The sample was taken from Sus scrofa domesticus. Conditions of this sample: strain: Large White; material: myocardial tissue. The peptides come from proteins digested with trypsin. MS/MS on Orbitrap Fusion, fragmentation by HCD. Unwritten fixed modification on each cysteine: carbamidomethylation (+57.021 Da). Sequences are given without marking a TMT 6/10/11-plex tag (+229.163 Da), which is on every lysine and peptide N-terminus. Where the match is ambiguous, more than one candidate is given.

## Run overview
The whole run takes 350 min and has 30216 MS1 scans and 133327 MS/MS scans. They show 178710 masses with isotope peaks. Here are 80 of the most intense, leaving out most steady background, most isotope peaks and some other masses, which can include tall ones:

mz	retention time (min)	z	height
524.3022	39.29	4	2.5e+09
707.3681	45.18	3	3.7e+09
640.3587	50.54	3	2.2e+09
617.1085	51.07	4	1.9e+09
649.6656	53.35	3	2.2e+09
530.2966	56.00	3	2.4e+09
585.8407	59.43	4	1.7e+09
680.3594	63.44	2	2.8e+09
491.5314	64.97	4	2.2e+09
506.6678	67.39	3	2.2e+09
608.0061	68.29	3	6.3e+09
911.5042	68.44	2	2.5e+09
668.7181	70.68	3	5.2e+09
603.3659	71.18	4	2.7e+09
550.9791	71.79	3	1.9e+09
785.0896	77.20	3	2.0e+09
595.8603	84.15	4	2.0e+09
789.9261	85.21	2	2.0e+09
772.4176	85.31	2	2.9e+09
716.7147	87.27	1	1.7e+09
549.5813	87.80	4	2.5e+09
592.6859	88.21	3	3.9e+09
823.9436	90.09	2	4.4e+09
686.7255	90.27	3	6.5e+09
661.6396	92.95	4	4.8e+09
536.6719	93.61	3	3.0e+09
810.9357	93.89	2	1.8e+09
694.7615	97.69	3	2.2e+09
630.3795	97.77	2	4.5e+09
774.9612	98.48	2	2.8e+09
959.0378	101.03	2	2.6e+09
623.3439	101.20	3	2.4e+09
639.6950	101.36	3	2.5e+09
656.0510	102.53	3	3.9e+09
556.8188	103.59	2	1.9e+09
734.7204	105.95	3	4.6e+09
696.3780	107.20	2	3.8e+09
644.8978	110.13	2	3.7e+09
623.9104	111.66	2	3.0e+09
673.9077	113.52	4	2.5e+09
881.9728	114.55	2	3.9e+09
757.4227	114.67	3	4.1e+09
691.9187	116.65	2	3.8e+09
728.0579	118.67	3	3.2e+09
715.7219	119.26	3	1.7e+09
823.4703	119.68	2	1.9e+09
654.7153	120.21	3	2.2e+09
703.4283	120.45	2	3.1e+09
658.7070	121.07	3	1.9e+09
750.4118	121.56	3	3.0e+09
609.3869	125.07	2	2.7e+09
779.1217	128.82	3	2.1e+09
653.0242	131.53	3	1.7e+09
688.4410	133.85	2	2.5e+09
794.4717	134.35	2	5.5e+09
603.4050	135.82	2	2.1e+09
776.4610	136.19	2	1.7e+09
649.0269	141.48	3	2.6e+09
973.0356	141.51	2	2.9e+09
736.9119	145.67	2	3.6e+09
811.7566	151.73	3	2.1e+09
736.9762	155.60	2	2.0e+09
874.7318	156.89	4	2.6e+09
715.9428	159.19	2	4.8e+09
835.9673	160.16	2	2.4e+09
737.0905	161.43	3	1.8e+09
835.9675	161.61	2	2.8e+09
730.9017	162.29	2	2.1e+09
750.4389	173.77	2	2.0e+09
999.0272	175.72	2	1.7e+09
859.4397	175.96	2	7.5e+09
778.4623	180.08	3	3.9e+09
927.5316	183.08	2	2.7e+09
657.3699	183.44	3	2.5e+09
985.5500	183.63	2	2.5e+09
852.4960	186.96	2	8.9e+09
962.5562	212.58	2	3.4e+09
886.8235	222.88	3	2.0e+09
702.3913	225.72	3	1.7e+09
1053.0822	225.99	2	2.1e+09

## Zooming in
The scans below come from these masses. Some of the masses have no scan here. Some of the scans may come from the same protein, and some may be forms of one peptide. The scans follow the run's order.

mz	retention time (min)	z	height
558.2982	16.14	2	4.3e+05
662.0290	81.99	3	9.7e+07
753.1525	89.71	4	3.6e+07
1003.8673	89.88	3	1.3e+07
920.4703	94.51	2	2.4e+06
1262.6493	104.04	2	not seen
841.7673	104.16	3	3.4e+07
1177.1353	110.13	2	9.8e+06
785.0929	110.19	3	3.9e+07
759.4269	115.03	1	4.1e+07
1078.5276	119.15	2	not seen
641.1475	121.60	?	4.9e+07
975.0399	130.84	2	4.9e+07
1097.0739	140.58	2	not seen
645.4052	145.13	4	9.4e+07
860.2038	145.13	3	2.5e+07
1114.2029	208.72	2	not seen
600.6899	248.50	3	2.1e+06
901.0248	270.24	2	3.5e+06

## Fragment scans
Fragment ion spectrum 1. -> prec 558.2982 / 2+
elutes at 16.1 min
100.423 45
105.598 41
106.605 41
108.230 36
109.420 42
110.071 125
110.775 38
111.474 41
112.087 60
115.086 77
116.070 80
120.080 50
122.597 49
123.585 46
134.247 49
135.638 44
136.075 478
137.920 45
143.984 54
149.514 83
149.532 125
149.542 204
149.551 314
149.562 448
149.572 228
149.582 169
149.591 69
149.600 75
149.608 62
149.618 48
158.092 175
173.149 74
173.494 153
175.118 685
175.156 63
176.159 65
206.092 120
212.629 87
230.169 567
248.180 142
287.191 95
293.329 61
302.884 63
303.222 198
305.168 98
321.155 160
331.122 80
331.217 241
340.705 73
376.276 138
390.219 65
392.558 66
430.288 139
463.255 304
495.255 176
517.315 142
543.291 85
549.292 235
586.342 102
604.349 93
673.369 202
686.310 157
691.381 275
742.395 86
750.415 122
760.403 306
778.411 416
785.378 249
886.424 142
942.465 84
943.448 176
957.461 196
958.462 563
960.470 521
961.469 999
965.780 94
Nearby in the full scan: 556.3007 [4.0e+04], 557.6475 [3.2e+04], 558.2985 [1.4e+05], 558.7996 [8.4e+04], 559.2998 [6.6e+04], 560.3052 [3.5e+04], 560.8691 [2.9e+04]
Top hit: TVSSSSYR
Match confidence: very strong, 99%
Peak identities: 175.118: y1 | 230.169: cleaved tag | 136.075: imm(Y) | 778.411: b6 | 760.403: b6-H2O | 691.381: b5 | 785.378: y7 | 331.217: b1 | 549.292: precursor-H2O++ | 673.369: b5-H2O | 303.222: a1 | 158.092: y1-NH3 | 321.155: y2-NH3 | 686.310: y6 | 517.315: b3 | 430.288: b2 | 750.415: a6 | 586.342: b4-H2O | 604.349: b4 | 112.087: imm(R-NH3)

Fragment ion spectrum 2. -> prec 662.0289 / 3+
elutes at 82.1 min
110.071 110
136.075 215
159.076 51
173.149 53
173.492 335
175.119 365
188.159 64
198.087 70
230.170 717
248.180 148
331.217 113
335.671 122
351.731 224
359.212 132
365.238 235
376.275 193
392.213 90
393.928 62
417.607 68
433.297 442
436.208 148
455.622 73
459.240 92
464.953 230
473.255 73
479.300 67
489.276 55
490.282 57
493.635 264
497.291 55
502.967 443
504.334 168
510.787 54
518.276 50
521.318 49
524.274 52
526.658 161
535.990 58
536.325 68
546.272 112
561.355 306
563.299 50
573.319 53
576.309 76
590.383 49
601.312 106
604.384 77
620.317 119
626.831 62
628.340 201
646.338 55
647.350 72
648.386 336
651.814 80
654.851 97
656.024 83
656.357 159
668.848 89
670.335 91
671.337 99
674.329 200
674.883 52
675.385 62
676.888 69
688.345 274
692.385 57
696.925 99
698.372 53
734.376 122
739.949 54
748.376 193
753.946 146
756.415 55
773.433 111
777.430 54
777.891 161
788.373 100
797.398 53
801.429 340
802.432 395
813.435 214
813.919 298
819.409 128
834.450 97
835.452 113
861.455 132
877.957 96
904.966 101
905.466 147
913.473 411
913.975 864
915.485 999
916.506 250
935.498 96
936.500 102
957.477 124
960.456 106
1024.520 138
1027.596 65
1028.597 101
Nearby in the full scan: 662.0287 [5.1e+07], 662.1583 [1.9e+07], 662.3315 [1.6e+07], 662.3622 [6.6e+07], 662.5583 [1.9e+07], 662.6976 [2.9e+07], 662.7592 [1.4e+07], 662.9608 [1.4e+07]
Top hit: no confident match

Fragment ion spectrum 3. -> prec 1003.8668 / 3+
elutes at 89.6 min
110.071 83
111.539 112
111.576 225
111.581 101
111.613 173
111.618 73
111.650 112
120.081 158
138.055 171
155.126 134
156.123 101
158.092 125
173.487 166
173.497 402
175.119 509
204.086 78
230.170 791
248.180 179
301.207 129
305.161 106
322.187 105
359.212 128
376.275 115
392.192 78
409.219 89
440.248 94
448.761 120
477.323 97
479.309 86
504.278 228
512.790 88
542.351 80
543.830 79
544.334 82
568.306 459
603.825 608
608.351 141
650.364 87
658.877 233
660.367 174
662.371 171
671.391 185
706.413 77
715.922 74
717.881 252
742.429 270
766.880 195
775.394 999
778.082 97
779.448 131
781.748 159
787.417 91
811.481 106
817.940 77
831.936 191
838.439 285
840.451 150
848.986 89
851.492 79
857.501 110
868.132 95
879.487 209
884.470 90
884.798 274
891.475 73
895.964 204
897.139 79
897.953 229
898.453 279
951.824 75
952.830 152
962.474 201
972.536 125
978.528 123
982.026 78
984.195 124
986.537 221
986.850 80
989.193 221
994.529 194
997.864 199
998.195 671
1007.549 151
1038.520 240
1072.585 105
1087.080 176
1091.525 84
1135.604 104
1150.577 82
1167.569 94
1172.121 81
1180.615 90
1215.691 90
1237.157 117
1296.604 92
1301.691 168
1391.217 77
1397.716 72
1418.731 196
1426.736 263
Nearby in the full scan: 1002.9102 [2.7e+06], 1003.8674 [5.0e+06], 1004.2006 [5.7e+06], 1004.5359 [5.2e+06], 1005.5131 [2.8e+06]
Top hit: EKLQEETLQREEAESTLQSFR
Match confidence: very strong, 99%
Peak identities: 230.170: cleaved tag | 998.195: precursor-NH3+++ | 175.119: y1 | 838.439: y7 | 898.453: y15++ isotope | 884.798: y20+++ isotope | 1038.520: y9 | 658.877: b7++ | 897.953: y15++ | 986.537: b12++ | 962.474: y16++ | 997.864: precursor-H2O+++ | 120.081: imm(F) | 608.351: b6++ | 779.448: b9++ | 359.212: b1 | 158.092: y1-NH3 | 1237.157: b17++ | 857.501: b10++ | 305.161: y2-NH3 | 322.187: y2 | 1167.569: y10 | 1296.604: y11 | 1180.615: b16++ | 1215.691: b6 | 884.470: y20+++ | 848.986: b10-NH3++ | 409.219: y3 | 650.364: y5 | 479.309: b4++ | 544.334: b5++ isotope | 543.830: b5++ | 392.192: y3-NH3 | 706.413: b8-H2O++

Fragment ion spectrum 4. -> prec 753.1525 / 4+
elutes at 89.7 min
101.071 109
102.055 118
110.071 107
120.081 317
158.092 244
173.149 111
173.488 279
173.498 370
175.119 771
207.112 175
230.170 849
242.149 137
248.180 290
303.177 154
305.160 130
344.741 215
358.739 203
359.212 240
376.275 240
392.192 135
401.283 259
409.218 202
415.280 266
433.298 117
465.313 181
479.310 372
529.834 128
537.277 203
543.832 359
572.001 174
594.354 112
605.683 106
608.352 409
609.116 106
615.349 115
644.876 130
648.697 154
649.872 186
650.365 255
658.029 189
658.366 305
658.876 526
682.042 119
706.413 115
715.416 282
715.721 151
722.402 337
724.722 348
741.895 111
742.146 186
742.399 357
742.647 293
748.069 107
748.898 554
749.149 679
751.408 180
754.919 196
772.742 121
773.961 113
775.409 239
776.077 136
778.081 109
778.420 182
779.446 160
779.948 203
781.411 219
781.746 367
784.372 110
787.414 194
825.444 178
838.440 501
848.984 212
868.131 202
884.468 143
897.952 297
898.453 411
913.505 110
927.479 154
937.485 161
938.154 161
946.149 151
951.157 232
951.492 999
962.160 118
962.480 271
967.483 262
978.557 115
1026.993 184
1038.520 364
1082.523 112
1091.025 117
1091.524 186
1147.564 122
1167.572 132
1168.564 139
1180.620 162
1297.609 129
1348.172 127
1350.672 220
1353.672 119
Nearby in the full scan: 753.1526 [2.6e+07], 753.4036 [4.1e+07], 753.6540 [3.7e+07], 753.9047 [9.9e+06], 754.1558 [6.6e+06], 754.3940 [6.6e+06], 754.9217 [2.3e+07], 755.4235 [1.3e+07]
Same neutral mass as scan 3, in a different charge state and at about the same time. Recurring here: that scan's y3, y5, y7, y9, y10, y15++, y16++ and y20+++.
Top hit: EKLQEETLQREEAESTLQSFR
Match confidence: very strong, 99%
Peak identities: 230.170: cleaved tag | 175.119: y1 | 749.149: precursor-NH3++++ isotope | 748.898: precursor-NH3++++ | 658.876: b7++ | 838.440: y7 | 898.453: y15++ isotope | 608.352: b6++ | 479.310: b4++ | 1038.520: y9 | 543.832: b5++ | 724.722: b14+++ | 120.081: imm(F) | 658.366: b12+++ isotope | 897.952: y15++ | 715.416: b8++ | 962.480: y16++ | 415.280: b3++ | 967.483: y8 | 650.365: y5 | 158.092: y1-NH3 | 359.212: b1 | 848.984: b10-NH3++ | 779.948: b9++ isotope | 537.277: y4 | 358.739: b2++ | 409.218: y3 | 787.414: b16+++ | 658.029: b12+++ | 649.872: b7-H2O++ | 1091.524: y18++ isotope | 1026.993: y17++ | 751.408: y6 | 572.001: b10+++ | 1180.620: b16++ | 779.446: b9++ | 884.468: y20+++ | 242.149: int(LQ) | 392.192: y3-NH3 | 1167.572: y10 | 305.160: y2-NH3 | 1147.564: y19++ | 102.055: imm(E) | 1091.025: y18++ | 706.413: b8-H2O++ | 913.505: b11-NH3++ | 101.071: imm(Q)

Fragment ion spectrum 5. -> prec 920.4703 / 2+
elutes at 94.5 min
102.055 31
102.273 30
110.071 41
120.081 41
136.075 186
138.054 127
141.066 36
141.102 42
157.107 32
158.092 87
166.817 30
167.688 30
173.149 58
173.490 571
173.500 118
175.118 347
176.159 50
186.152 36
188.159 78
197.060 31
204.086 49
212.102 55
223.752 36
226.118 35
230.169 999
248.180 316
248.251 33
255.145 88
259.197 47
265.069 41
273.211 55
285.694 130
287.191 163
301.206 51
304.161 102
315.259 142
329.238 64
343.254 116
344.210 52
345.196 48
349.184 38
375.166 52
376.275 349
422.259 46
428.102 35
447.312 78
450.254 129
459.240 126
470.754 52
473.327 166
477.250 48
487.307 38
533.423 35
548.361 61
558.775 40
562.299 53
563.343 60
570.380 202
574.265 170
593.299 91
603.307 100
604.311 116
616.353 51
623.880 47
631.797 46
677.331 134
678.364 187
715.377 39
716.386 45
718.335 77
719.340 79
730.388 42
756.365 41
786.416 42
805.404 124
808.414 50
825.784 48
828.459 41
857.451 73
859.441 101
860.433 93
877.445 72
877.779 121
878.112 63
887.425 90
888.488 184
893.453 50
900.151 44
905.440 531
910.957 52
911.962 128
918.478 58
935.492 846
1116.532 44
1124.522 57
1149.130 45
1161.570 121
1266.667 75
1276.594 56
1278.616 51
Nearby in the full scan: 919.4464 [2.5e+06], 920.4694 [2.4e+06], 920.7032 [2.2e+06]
Top hit: not identified

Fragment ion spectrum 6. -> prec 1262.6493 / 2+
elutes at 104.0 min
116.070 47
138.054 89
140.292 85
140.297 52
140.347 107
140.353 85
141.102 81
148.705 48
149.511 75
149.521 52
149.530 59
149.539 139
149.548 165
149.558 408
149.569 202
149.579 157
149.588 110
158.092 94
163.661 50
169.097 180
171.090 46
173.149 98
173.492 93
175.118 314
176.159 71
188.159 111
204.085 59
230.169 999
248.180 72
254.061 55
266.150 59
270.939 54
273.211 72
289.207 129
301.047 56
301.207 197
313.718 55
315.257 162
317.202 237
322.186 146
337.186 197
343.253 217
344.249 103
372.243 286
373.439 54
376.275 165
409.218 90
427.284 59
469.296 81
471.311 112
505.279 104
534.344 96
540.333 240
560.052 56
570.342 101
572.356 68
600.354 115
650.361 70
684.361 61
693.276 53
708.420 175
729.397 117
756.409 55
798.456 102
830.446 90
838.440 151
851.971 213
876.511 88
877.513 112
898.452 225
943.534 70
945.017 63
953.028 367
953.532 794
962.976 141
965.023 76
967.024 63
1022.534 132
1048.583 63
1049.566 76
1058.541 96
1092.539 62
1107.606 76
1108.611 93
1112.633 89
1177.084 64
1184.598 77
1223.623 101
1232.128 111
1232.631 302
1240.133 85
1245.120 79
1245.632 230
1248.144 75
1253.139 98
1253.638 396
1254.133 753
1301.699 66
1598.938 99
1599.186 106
Top hit: LQEETLQREEAESTLQSFR at M+1
Match confidence: strong, 95%
Peak identities: 230.169: cleaved tag | 1254.133: precursor-NH3++ isotope | 1253.638: precursor-NH3++ | 175.118: y1 | 343.253: b1 | 315.257: a1 | 838.440: y7 | 322.186: y2 | 729.397: b4 | 600.354: b3 | 471.311: b2 | 1253.139: precursor-H2O++ | 158.092: y1-NH3 | 409.218: y3 | 830.446: b5 | 650.361: y5 | 943.534: b6 | 572.356: a3

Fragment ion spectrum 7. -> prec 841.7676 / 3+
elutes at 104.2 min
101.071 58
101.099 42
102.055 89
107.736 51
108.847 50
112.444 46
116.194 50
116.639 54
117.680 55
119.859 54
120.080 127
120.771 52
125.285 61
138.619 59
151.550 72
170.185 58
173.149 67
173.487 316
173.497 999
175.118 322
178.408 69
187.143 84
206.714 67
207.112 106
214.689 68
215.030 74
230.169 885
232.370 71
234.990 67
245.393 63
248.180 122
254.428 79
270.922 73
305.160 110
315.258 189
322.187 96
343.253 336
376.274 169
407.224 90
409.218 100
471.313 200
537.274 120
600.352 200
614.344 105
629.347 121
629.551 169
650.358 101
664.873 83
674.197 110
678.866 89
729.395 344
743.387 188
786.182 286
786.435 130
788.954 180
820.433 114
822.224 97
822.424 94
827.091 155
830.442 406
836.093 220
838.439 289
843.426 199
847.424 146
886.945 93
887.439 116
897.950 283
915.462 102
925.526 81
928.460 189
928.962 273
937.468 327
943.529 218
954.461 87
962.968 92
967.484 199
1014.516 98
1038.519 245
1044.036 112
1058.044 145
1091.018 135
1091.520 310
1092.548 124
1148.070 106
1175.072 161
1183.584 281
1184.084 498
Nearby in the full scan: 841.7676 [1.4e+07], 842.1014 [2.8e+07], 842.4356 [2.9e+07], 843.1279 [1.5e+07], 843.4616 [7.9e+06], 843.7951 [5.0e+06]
Against scan 3, the neutral mass is about 486.30 Da lighter. The peaks in common include scan 3's y1, y2, y3, y5, y7, y9 and y15++. Shifted by that mass, divided by the ion's charge: scan 3's b6 to 729.395 (b4 here), b10++ to 614.344 (b8++ here), b12++ to 743.387 (b10++ here), b16++ to 937.468 (b14++ here).
Top hit: LQEETLQREEAESTLQSFR
Match confidence: very strong, 99%
Peak identities: 230.169: cleaved tag | 830.442: b5 | 729.395: b4 | 343.253: b1 | 937.468: b14++ | 175.118: y1 | 1091.520: y18++ isotope | 838.439: y7 | 897.950: y15++ | 928.962: b14-NH3++ | 1038.519: y9 | 836.093: precursor-NH3+++ | 943.529: b6 | 471.313: b2 | 600.352: b3 | 843.426: b12++ | 967.484: y8 | 928.460: b14-H2O++ | 315.258: a1 | 743.387: b10++ | 847.424: y14++ | 1058.044: b16++ | 1091.018: y18++ | 120.080: imm(F) | 1092.548: b17-H2O++ | 537.274: y4 | 887.439: b13++ isotope | 820.433: y7-H2O | 305.160: y2-NH3 | 614.344: b8++ | 650.358: y5 | 409.218: y3 | 322.187: y2 | 886.945: b13++ | 102.055: imm(E) | 678.866: b9++ | 925.526: b6-H2O | 101.071: imm(Q)

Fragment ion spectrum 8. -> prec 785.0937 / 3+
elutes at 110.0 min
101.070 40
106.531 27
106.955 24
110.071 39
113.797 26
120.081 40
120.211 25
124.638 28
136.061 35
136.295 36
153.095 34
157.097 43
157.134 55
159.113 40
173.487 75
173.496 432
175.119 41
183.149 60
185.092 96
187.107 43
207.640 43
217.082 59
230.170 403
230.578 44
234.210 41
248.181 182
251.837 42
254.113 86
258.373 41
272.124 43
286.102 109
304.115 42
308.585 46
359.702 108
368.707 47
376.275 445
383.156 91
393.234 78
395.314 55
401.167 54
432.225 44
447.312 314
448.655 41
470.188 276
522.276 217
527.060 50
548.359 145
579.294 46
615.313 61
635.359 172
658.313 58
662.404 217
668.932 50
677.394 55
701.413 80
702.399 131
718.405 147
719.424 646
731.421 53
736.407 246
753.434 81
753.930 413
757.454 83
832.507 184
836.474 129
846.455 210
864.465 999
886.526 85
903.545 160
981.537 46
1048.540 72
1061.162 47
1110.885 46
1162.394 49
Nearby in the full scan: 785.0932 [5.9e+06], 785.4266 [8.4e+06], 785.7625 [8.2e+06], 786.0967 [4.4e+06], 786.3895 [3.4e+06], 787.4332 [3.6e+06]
Top hit: YELTQPSSESVALGNTAK
Match confidence: very strong, 99%
Peak identities: 864.465: b5 | 719.424: y5 | 376.275: y1 | 230.170: cleaved tag | 447.312: y2 | 736.407: b4 | 522.276: b2 | 662.404: y4 | 846.455: b5-H2O | 832.507: y6 | 635.359: b3 | 903.545: y7 | 548.359: y3 | 702.399: y5-NH3 | 836.474: a5 | 286.102: int(SSE-H2O) | 185.092: int(PS) | 254.113: int(PSS-H2O) | 886.526: y7-NH3 | 701.413: y5-H2O | 393.234: b1 | 1048.540: b7 | 217.082: int(SE) | 401.167: int(PSSE) | 187.107: int(SV) | 272.124: int(PSS) | 157.097: int(PS-CO) | 304.115: int(SSE) | 159.113: int(SV-CO) | 101.070: imm(Q)

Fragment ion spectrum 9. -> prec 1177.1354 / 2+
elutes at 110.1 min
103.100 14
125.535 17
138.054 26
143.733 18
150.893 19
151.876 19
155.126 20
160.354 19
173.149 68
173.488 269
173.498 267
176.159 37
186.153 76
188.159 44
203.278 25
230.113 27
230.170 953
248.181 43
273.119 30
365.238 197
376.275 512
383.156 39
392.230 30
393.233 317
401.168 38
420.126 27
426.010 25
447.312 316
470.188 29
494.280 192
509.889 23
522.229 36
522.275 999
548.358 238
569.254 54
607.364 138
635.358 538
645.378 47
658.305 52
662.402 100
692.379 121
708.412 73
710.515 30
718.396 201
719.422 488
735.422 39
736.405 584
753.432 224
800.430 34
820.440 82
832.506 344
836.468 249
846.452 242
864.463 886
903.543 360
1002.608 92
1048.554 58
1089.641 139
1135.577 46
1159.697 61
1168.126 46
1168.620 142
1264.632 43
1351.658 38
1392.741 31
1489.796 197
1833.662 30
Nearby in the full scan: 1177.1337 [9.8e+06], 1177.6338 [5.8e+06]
Same neutral mass as scan 8, at another charge and at about the same time. The peaks in common include scan 8's b7, y1, y2, y3, y4, y5, y6 and y7.
Top hit: YELTQPSSESVALGNTAK
Match confidence: very strong, 99%
Peak identities: 522.275: b2 | 230.170: cleaved tag | 864.463: b5 | 736.405: b4 | 635.358: b3 | 376.275: y1 | 719.422: y5 | 903.543: y7 | 832.506: y6 | 393.233: b1 | 447.312: y2 | 836.468: a5 | 846.452: b5-H2O | 548.358: y3 | 718.396: b4-H2O | 1489.796: y13 | 365.238: a1 | 494.280: a2 | 1168.620: precursor-NH3++ | 1089.641: y9 | 607.364: a3 | 662.402: y4 | 1002.608: y8 | 708.412: a4 | 1048.554: b7 | 645.378: y4-NH3 | 1168.126: precursor-H2O++ | 1135.577: b8 | 1264.632: b9 | 401.168: int(PSSE) | 1351.658: b10 | 800.430: y14-H2O++ | 1392.741: y12 | 273.119: int(GNT) | 230.113: int(TQ)

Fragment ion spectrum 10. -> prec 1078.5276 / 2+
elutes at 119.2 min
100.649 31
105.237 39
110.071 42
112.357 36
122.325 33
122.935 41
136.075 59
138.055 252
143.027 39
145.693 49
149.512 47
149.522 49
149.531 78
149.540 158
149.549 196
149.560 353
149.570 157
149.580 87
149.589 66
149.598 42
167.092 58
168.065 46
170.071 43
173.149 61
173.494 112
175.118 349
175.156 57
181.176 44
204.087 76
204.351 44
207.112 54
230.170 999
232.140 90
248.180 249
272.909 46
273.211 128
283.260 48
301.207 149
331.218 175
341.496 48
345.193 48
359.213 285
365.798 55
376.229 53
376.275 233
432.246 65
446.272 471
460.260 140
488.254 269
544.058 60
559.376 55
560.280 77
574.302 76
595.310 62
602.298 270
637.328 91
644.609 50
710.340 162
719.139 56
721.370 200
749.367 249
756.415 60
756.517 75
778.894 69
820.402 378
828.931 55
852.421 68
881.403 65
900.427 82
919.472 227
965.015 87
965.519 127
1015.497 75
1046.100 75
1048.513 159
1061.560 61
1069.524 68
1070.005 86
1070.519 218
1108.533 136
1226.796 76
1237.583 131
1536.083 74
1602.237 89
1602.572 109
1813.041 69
Top hit: EENFAVEAANYQDTIGR
Match confidence: very strong, 99%
Peak identities: 230.170: cleaved tag | 446.272: y4 | 820.402: b5 | 175.118: y1 | 359.213: b1 | 602.298: b3 | 488.254: b2 | 749.367: b4 | 919.472: b6 | 721.370: a4 | 331.218: a1 | 1048.513: b7 | 460.260: a2 | 1108.533: y10 | 1237.583: y11 | 232.140: y2 | 1070.005: precursor-NH3++ | 574.302: a3 | 852.421: y7 | 1069.524: precursor-H2O++ | 136.075: imm(Y)

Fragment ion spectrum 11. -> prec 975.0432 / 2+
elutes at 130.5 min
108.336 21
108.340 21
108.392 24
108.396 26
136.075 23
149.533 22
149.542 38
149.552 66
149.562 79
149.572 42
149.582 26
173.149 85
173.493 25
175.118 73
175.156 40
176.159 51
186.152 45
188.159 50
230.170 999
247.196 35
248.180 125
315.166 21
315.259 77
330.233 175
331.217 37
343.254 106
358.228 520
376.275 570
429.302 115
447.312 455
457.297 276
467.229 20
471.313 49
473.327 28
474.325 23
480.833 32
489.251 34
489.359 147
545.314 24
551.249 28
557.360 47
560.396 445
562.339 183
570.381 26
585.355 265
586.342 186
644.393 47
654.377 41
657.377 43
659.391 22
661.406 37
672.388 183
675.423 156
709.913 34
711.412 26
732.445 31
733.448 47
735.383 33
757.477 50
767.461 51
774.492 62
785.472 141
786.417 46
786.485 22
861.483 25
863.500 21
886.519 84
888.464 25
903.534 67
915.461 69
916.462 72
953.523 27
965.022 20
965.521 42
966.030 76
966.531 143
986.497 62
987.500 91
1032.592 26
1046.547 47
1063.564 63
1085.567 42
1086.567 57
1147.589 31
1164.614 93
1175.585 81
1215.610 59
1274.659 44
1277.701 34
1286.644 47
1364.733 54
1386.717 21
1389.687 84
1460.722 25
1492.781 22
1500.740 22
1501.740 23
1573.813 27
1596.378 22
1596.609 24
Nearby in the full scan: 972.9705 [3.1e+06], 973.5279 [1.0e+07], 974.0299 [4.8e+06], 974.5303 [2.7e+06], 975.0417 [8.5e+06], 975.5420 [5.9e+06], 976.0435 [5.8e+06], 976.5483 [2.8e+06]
Top hit: QVQSLTCEVDALK
Match confidence: very strong, 99%
Peak identities: 230.170: cleaved tag | 376.275: y1 | 358.228: b1 | 560.396: y3 | 457.297: b2 | 585.355: b3 | 672.388: b4 | 330.233: a1 | 675.423: y4 | 489.359: y2 | 966.531: precursor-NH3++ | 785.472: b5 | 429.302: a2 | 1164.614: y8 | 1389.687: b10 | 886.519: b6 | 1175.585: b8 | 966.030: precursor-H2O++ | 903.534: y6 | 1063.564: y7 | 774.492: y5 | 1364.733: y10 | 767.461: b5-H2O | 757.477: a5 | 557.360: a3 | 644.393: a4 | 1046.547: b7 | 1274.659: b9 | 654.377: b4-H2O | 1277.701: y9 | 1147.589: y8-NH3 | 1573.813: b12 | 1460.722: b11 | 1492.781: y11 | 315.166: int(VQS)

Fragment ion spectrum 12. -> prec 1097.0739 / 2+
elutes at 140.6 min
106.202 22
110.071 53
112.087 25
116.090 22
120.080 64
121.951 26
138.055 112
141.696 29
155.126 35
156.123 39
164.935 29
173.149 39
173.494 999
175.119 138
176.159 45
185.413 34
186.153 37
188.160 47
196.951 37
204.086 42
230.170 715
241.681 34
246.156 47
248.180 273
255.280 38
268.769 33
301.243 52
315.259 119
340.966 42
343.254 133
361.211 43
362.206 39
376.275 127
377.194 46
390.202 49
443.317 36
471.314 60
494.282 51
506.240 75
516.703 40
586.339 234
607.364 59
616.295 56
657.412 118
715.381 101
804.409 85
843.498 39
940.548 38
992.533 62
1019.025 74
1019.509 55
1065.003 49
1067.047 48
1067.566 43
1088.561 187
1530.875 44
Top hit: LQDEIQNMKEEMAR
Match confidence: very strong, 99%
Peak identities: 230.170: cleaved tag | 586.339: b3 | 1088.561: precursor-NH3++ | 175.119: y1 | 343.254: b1 | 315.259: a1 | 715.381: b4 | 804.409: y11++ | 506.240: y4 | 992.533: y6 | 471.314: b2 | 246.156: y2 | 377.194: y3 | 443.317: a2 | 112.087: imm(R-NH3)

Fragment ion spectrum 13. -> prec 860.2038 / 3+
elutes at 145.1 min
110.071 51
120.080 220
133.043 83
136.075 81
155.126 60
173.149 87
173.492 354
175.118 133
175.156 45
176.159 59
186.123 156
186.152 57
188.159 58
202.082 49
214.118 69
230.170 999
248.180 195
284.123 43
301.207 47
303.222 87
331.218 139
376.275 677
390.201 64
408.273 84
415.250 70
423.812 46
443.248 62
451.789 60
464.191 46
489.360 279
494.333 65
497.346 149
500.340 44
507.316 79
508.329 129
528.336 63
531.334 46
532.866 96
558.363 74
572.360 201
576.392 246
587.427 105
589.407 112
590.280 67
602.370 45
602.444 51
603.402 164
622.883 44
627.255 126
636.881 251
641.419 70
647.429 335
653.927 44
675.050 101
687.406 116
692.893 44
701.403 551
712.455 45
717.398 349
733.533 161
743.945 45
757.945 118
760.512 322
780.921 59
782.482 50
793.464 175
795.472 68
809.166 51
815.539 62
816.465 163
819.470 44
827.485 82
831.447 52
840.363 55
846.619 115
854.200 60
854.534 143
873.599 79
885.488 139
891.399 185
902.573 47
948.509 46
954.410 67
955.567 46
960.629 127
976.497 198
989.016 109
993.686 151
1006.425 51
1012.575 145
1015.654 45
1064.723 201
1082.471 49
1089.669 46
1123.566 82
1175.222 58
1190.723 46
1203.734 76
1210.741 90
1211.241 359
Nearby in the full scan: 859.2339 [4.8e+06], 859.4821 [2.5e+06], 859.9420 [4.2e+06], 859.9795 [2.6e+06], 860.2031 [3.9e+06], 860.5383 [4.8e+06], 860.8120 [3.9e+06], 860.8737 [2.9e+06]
Top hit: KVESLQEEIAFLKK
Match confidence: very strong, 99%
Peak identities: 230.170: cleaved tag | 376.275: y1 | 701.403: b8++ | 636.881: b7++ | 120.080: imm(F) | 1064.723: y5 | 572.360: b6++ | 793.464: b10++ | 733.533: y2 | 993.686: y4 | 497.346: y4++ | 854.534: precursor-NH3+++ | 508.329: b5++ | 757.945: b9++ | 846.619: y3 | 589.407: y6++ | 587.427: b1 | 532.866: y5++ | 408.273: b3++ | 815.539: b3 | 854.200: precursor-H2O+++ | 451.789: b4++ | 782.482: y9++ | 902.573: b4 | 423.812: y3++ | 1015.654: b5 | 692.893: b8-NH3++ | 653.927: y7++

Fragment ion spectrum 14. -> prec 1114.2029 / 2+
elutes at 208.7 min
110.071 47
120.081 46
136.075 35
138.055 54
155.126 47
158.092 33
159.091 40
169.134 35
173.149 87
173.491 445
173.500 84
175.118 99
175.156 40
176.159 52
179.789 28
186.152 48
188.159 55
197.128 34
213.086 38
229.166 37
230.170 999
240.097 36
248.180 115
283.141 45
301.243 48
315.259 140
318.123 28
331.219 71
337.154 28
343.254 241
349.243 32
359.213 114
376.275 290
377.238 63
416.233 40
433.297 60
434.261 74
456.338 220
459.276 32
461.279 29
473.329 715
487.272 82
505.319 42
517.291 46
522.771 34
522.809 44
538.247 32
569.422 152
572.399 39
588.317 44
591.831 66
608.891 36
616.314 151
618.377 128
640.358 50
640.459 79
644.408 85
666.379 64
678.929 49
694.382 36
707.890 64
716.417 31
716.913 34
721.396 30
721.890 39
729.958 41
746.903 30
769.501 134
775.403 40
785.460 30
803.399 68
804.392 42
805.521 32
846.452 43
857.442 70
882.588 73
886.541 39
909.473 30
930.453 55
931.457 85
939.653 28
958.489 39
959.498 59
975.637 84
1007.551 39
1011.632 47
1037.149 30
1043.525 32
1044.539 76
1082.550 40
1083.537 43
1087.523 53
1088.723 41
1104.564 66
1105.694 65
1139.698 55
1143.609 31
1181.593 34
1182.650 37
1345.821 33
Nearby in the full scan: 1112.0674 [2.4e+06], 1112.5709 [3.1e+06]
Top hit: ILLAELEQLKGQGK
Match confidence: very strong, 99%
Peak identities: 230.170: cleaved tag | 376.275: y1 | 343.254: b1 | 456.338: b2 | 569.422: b3 | 315.259: a1 | 769.501: b5 | 618.377: y4 | 975.637: y5 | 640.459: b4 | 882.588: b6 | 1105.694: precursor-NH3++ | 433.297: y2 | 1139.698: b8 | 1011.632: b7 | 1088.723: y6 | 729.958: y9++ | 886.541: y12++ | 608.891: y7++ | 1345.821: y8 | 805.521: b10++

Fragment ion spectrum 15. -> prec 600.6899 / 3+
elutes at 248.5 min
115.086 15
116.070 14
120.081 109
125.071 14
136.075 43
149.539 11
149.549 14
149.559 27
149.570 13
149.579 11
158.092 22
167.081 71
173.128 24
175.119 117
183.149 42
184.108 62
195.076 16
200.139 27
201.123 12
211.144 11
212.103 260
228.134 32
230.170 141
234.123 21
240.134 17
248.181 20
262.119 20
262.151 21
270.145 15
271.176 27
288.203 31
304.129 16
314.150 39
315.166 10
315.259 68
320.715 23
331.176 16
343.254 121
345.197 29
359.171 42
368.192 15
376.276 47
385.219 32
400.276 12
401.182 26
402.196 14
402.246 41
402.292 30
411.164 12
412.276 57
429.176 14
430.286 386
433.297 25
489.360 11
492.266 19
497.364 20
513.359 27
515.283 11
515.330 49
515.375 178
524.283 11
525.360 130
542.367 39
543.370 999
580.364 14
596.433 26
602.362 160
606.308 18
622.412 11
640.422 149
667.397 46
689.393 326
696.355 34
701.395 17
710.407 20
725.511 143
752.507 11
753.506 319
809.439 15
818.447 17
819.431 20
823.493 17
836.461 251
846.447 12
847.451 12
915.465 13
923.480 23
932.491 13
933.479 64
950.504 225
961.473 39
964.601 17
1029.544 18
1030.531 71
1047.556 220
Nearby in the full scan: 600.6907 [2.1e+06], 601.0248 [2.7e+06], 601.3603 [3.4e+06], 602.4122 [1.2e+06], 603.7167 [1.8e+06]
Top hit: ISLPLPNFSSLNLR
Match confidence: very strong, 99%
Peak identities: 543.370: b3 | 430.286: b2 | 689.393: y6 | 753.506: b5 | 212.103: int(PN) | 836.461: y7 | 950.504: y8 | 1047.556: y9 | 515.375: a3 | 602.362: y5 | 640.422: b4 | 725.511: a5 | 230.170: cleaved tag | 525.360: b3-H2O | 343.254: b1 | 175.119: y1 | 120.081: imm(F) | 1030.531: y9-NH3 | 315.259: a1 | 933.479: y8-NH3 | 184.108: int(PN-CO) | 412.276: b2-H2O | 515.330: y4 | 183.149: int(LP-CO) | 359.171: int(PNF) | 402.246: y3 | 385.219: y3-NH3 | 228.134: int(LN) | 288.203: y2 | 402.292: a2 | 345.197: y6++ | 271.176: y2-NH3 | 200.139: int(LN-CO) | 173.128: int(SL-CO) | 158.092: y1-NH3 | 234.123: int(NF-CO) | 819.431: y7-NH3 | 262.119: int(NF) | 1029.544: y9-H2O | 818.447: y7-H2O | 964.601: b7 | 402.196: int(SSLN) | 932.491: y8-H2O | 201.123: int(SL) | 524.283: y9++ | 622.412: b4-H2O | 211.144: int(LP) | 315.166: int(SLN)

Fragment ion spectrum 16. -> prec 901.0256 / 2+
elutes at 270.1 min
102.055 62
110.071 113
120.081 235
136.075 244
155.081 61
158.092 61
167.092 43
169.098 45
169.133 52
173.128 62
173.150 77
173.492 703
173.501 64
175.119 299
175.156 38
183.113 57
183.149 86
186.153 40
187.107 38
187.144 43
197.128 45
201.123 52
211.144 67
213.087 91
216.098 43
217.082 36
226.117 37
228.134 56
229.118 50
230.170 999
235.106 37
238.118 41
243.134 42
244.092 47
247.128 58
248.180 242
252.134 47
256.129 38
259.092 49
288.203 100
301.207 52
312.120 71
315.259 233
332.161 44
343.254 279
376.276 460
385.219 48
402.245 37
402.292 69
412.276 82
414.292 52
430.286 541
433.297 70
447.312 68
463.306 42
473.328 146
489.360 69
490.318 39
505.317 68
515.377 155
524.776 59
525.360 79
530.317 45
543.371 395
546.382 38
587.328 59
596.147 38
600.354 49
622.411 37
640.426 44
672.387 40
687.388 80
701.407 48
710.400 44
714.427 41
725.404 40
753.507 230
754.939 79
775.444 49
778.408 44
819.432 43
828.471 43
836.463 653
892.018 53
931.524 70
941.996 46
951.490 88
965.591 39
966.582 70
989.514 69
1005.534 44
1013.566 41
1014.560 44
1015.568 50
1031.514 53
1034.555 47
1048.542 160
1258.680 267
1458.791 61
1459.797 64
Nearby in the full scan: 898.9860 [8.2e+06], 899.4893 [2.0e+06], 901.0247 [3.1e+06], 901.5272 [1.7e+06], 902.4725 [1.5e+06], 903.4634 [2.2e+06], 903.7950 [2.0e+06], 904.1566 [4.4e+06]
Compared with scan 15, the neutral mass is about 0.99 Da heavier. The peaks in common include scan 15's b2, b3, b4, b5, y1, y2, y3 and y7. Moved by the same mass, divided by the ion's charge: that scan's b7 to 965.591, y8 to 951.490, y9 to 1048.542, y9++ to 524.776.
Top hit: ISLPLPN[Deamidated]FSSLNLR
Match confidence: very strong, 99%
Peak identities: 230.170: cleaved tag | 836.463: y7 | 430.286: b2 | 543.371: b3 | 175.119: y1 | 343.254: b1 | 1258.680: y11 | 120.081: imm(F) | 315.259: a1 | 753.507: b5 | 1048.542: y9 | 515.377: a3 | 288.203: y2 | 213.087: int(PN[Deamidated]) | 951.490: y8 | 183.149: int(LP-CO) | 412.276: b2-H2O | 525.360: b3-H2O | 402.292: a2 | 211.144: int(LP) | 1459.797: y13 isotope | 173.128: int(SL-CO) | 1458.791: y13 | 158.092: y1-NH3 | 524.776: y9++ | 183.113: int(SL-H2O) | 228.134: int(LN) | 892.018: precursor-H2O++ | 1031.514: y9-NH3 | 201.123: int(SL) | 385.219: y3-NH3 | 640.426: b4 | 819.432: y7-NH3 | 965.591: b7 | 235.106: int(FS) | 622.411: b4-H2O | 402.245: y3

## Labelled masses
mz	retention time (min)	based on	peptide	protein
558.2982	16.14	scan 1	TVSSSSYR	VIM
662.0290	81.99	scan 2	unknown	-
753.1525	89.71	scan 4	EKLQEETLQREEAESTLQSFR	VIM
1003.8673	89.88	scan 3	EKLQEETLQREEAESTLQSFR	VIM
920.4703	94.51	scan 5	unknown	-
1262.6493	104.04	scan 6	LQEETLQREEAESTLQSFR at M+1	VIM
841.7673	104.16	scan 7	LQEETLQREEAESTLQSFR	VIM
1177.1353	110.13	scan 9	YELTQPSSESVALGNTAK	Ig-like domain-containing protein (A0A8D0UM07)
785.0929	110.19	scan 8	YELTQPSSESVALGNTAK	Ig-like domain-containing protein (A0A8D0UM07)
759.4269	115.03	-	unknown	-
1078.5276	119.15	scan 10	EENFAVEAANYQDTIGR	VIM
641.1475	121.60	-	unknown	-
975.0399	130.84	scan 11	QVQSLTCEVDALK	VIM
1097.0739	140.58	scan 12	LQDEIQNMKEEMAR	VIM
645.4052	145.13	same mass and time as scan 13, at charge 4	KVESLQEEIAFLKK	VIM
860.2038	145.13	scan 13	KVESLQEEIAFLKK	VIM
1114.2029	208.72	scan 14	ILLAELEQLKGQGK	VIM
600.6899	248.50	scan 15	ISLPLPNFSSLNLR	VIM
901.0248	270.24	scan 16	ISLPLPN[Deamidated]FSSLNLR	VIM

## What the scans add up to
- Scans 1, 3, 4, 6, 7, 10, 11, 12, 13, 14, 15 and 16: 9 peptides of Vimentin (VIM, P02543). These scans cover residues 5-12, 130-143, 187-207, 223-236, 322-334, 348-378 and 411-424 of its 466 residues.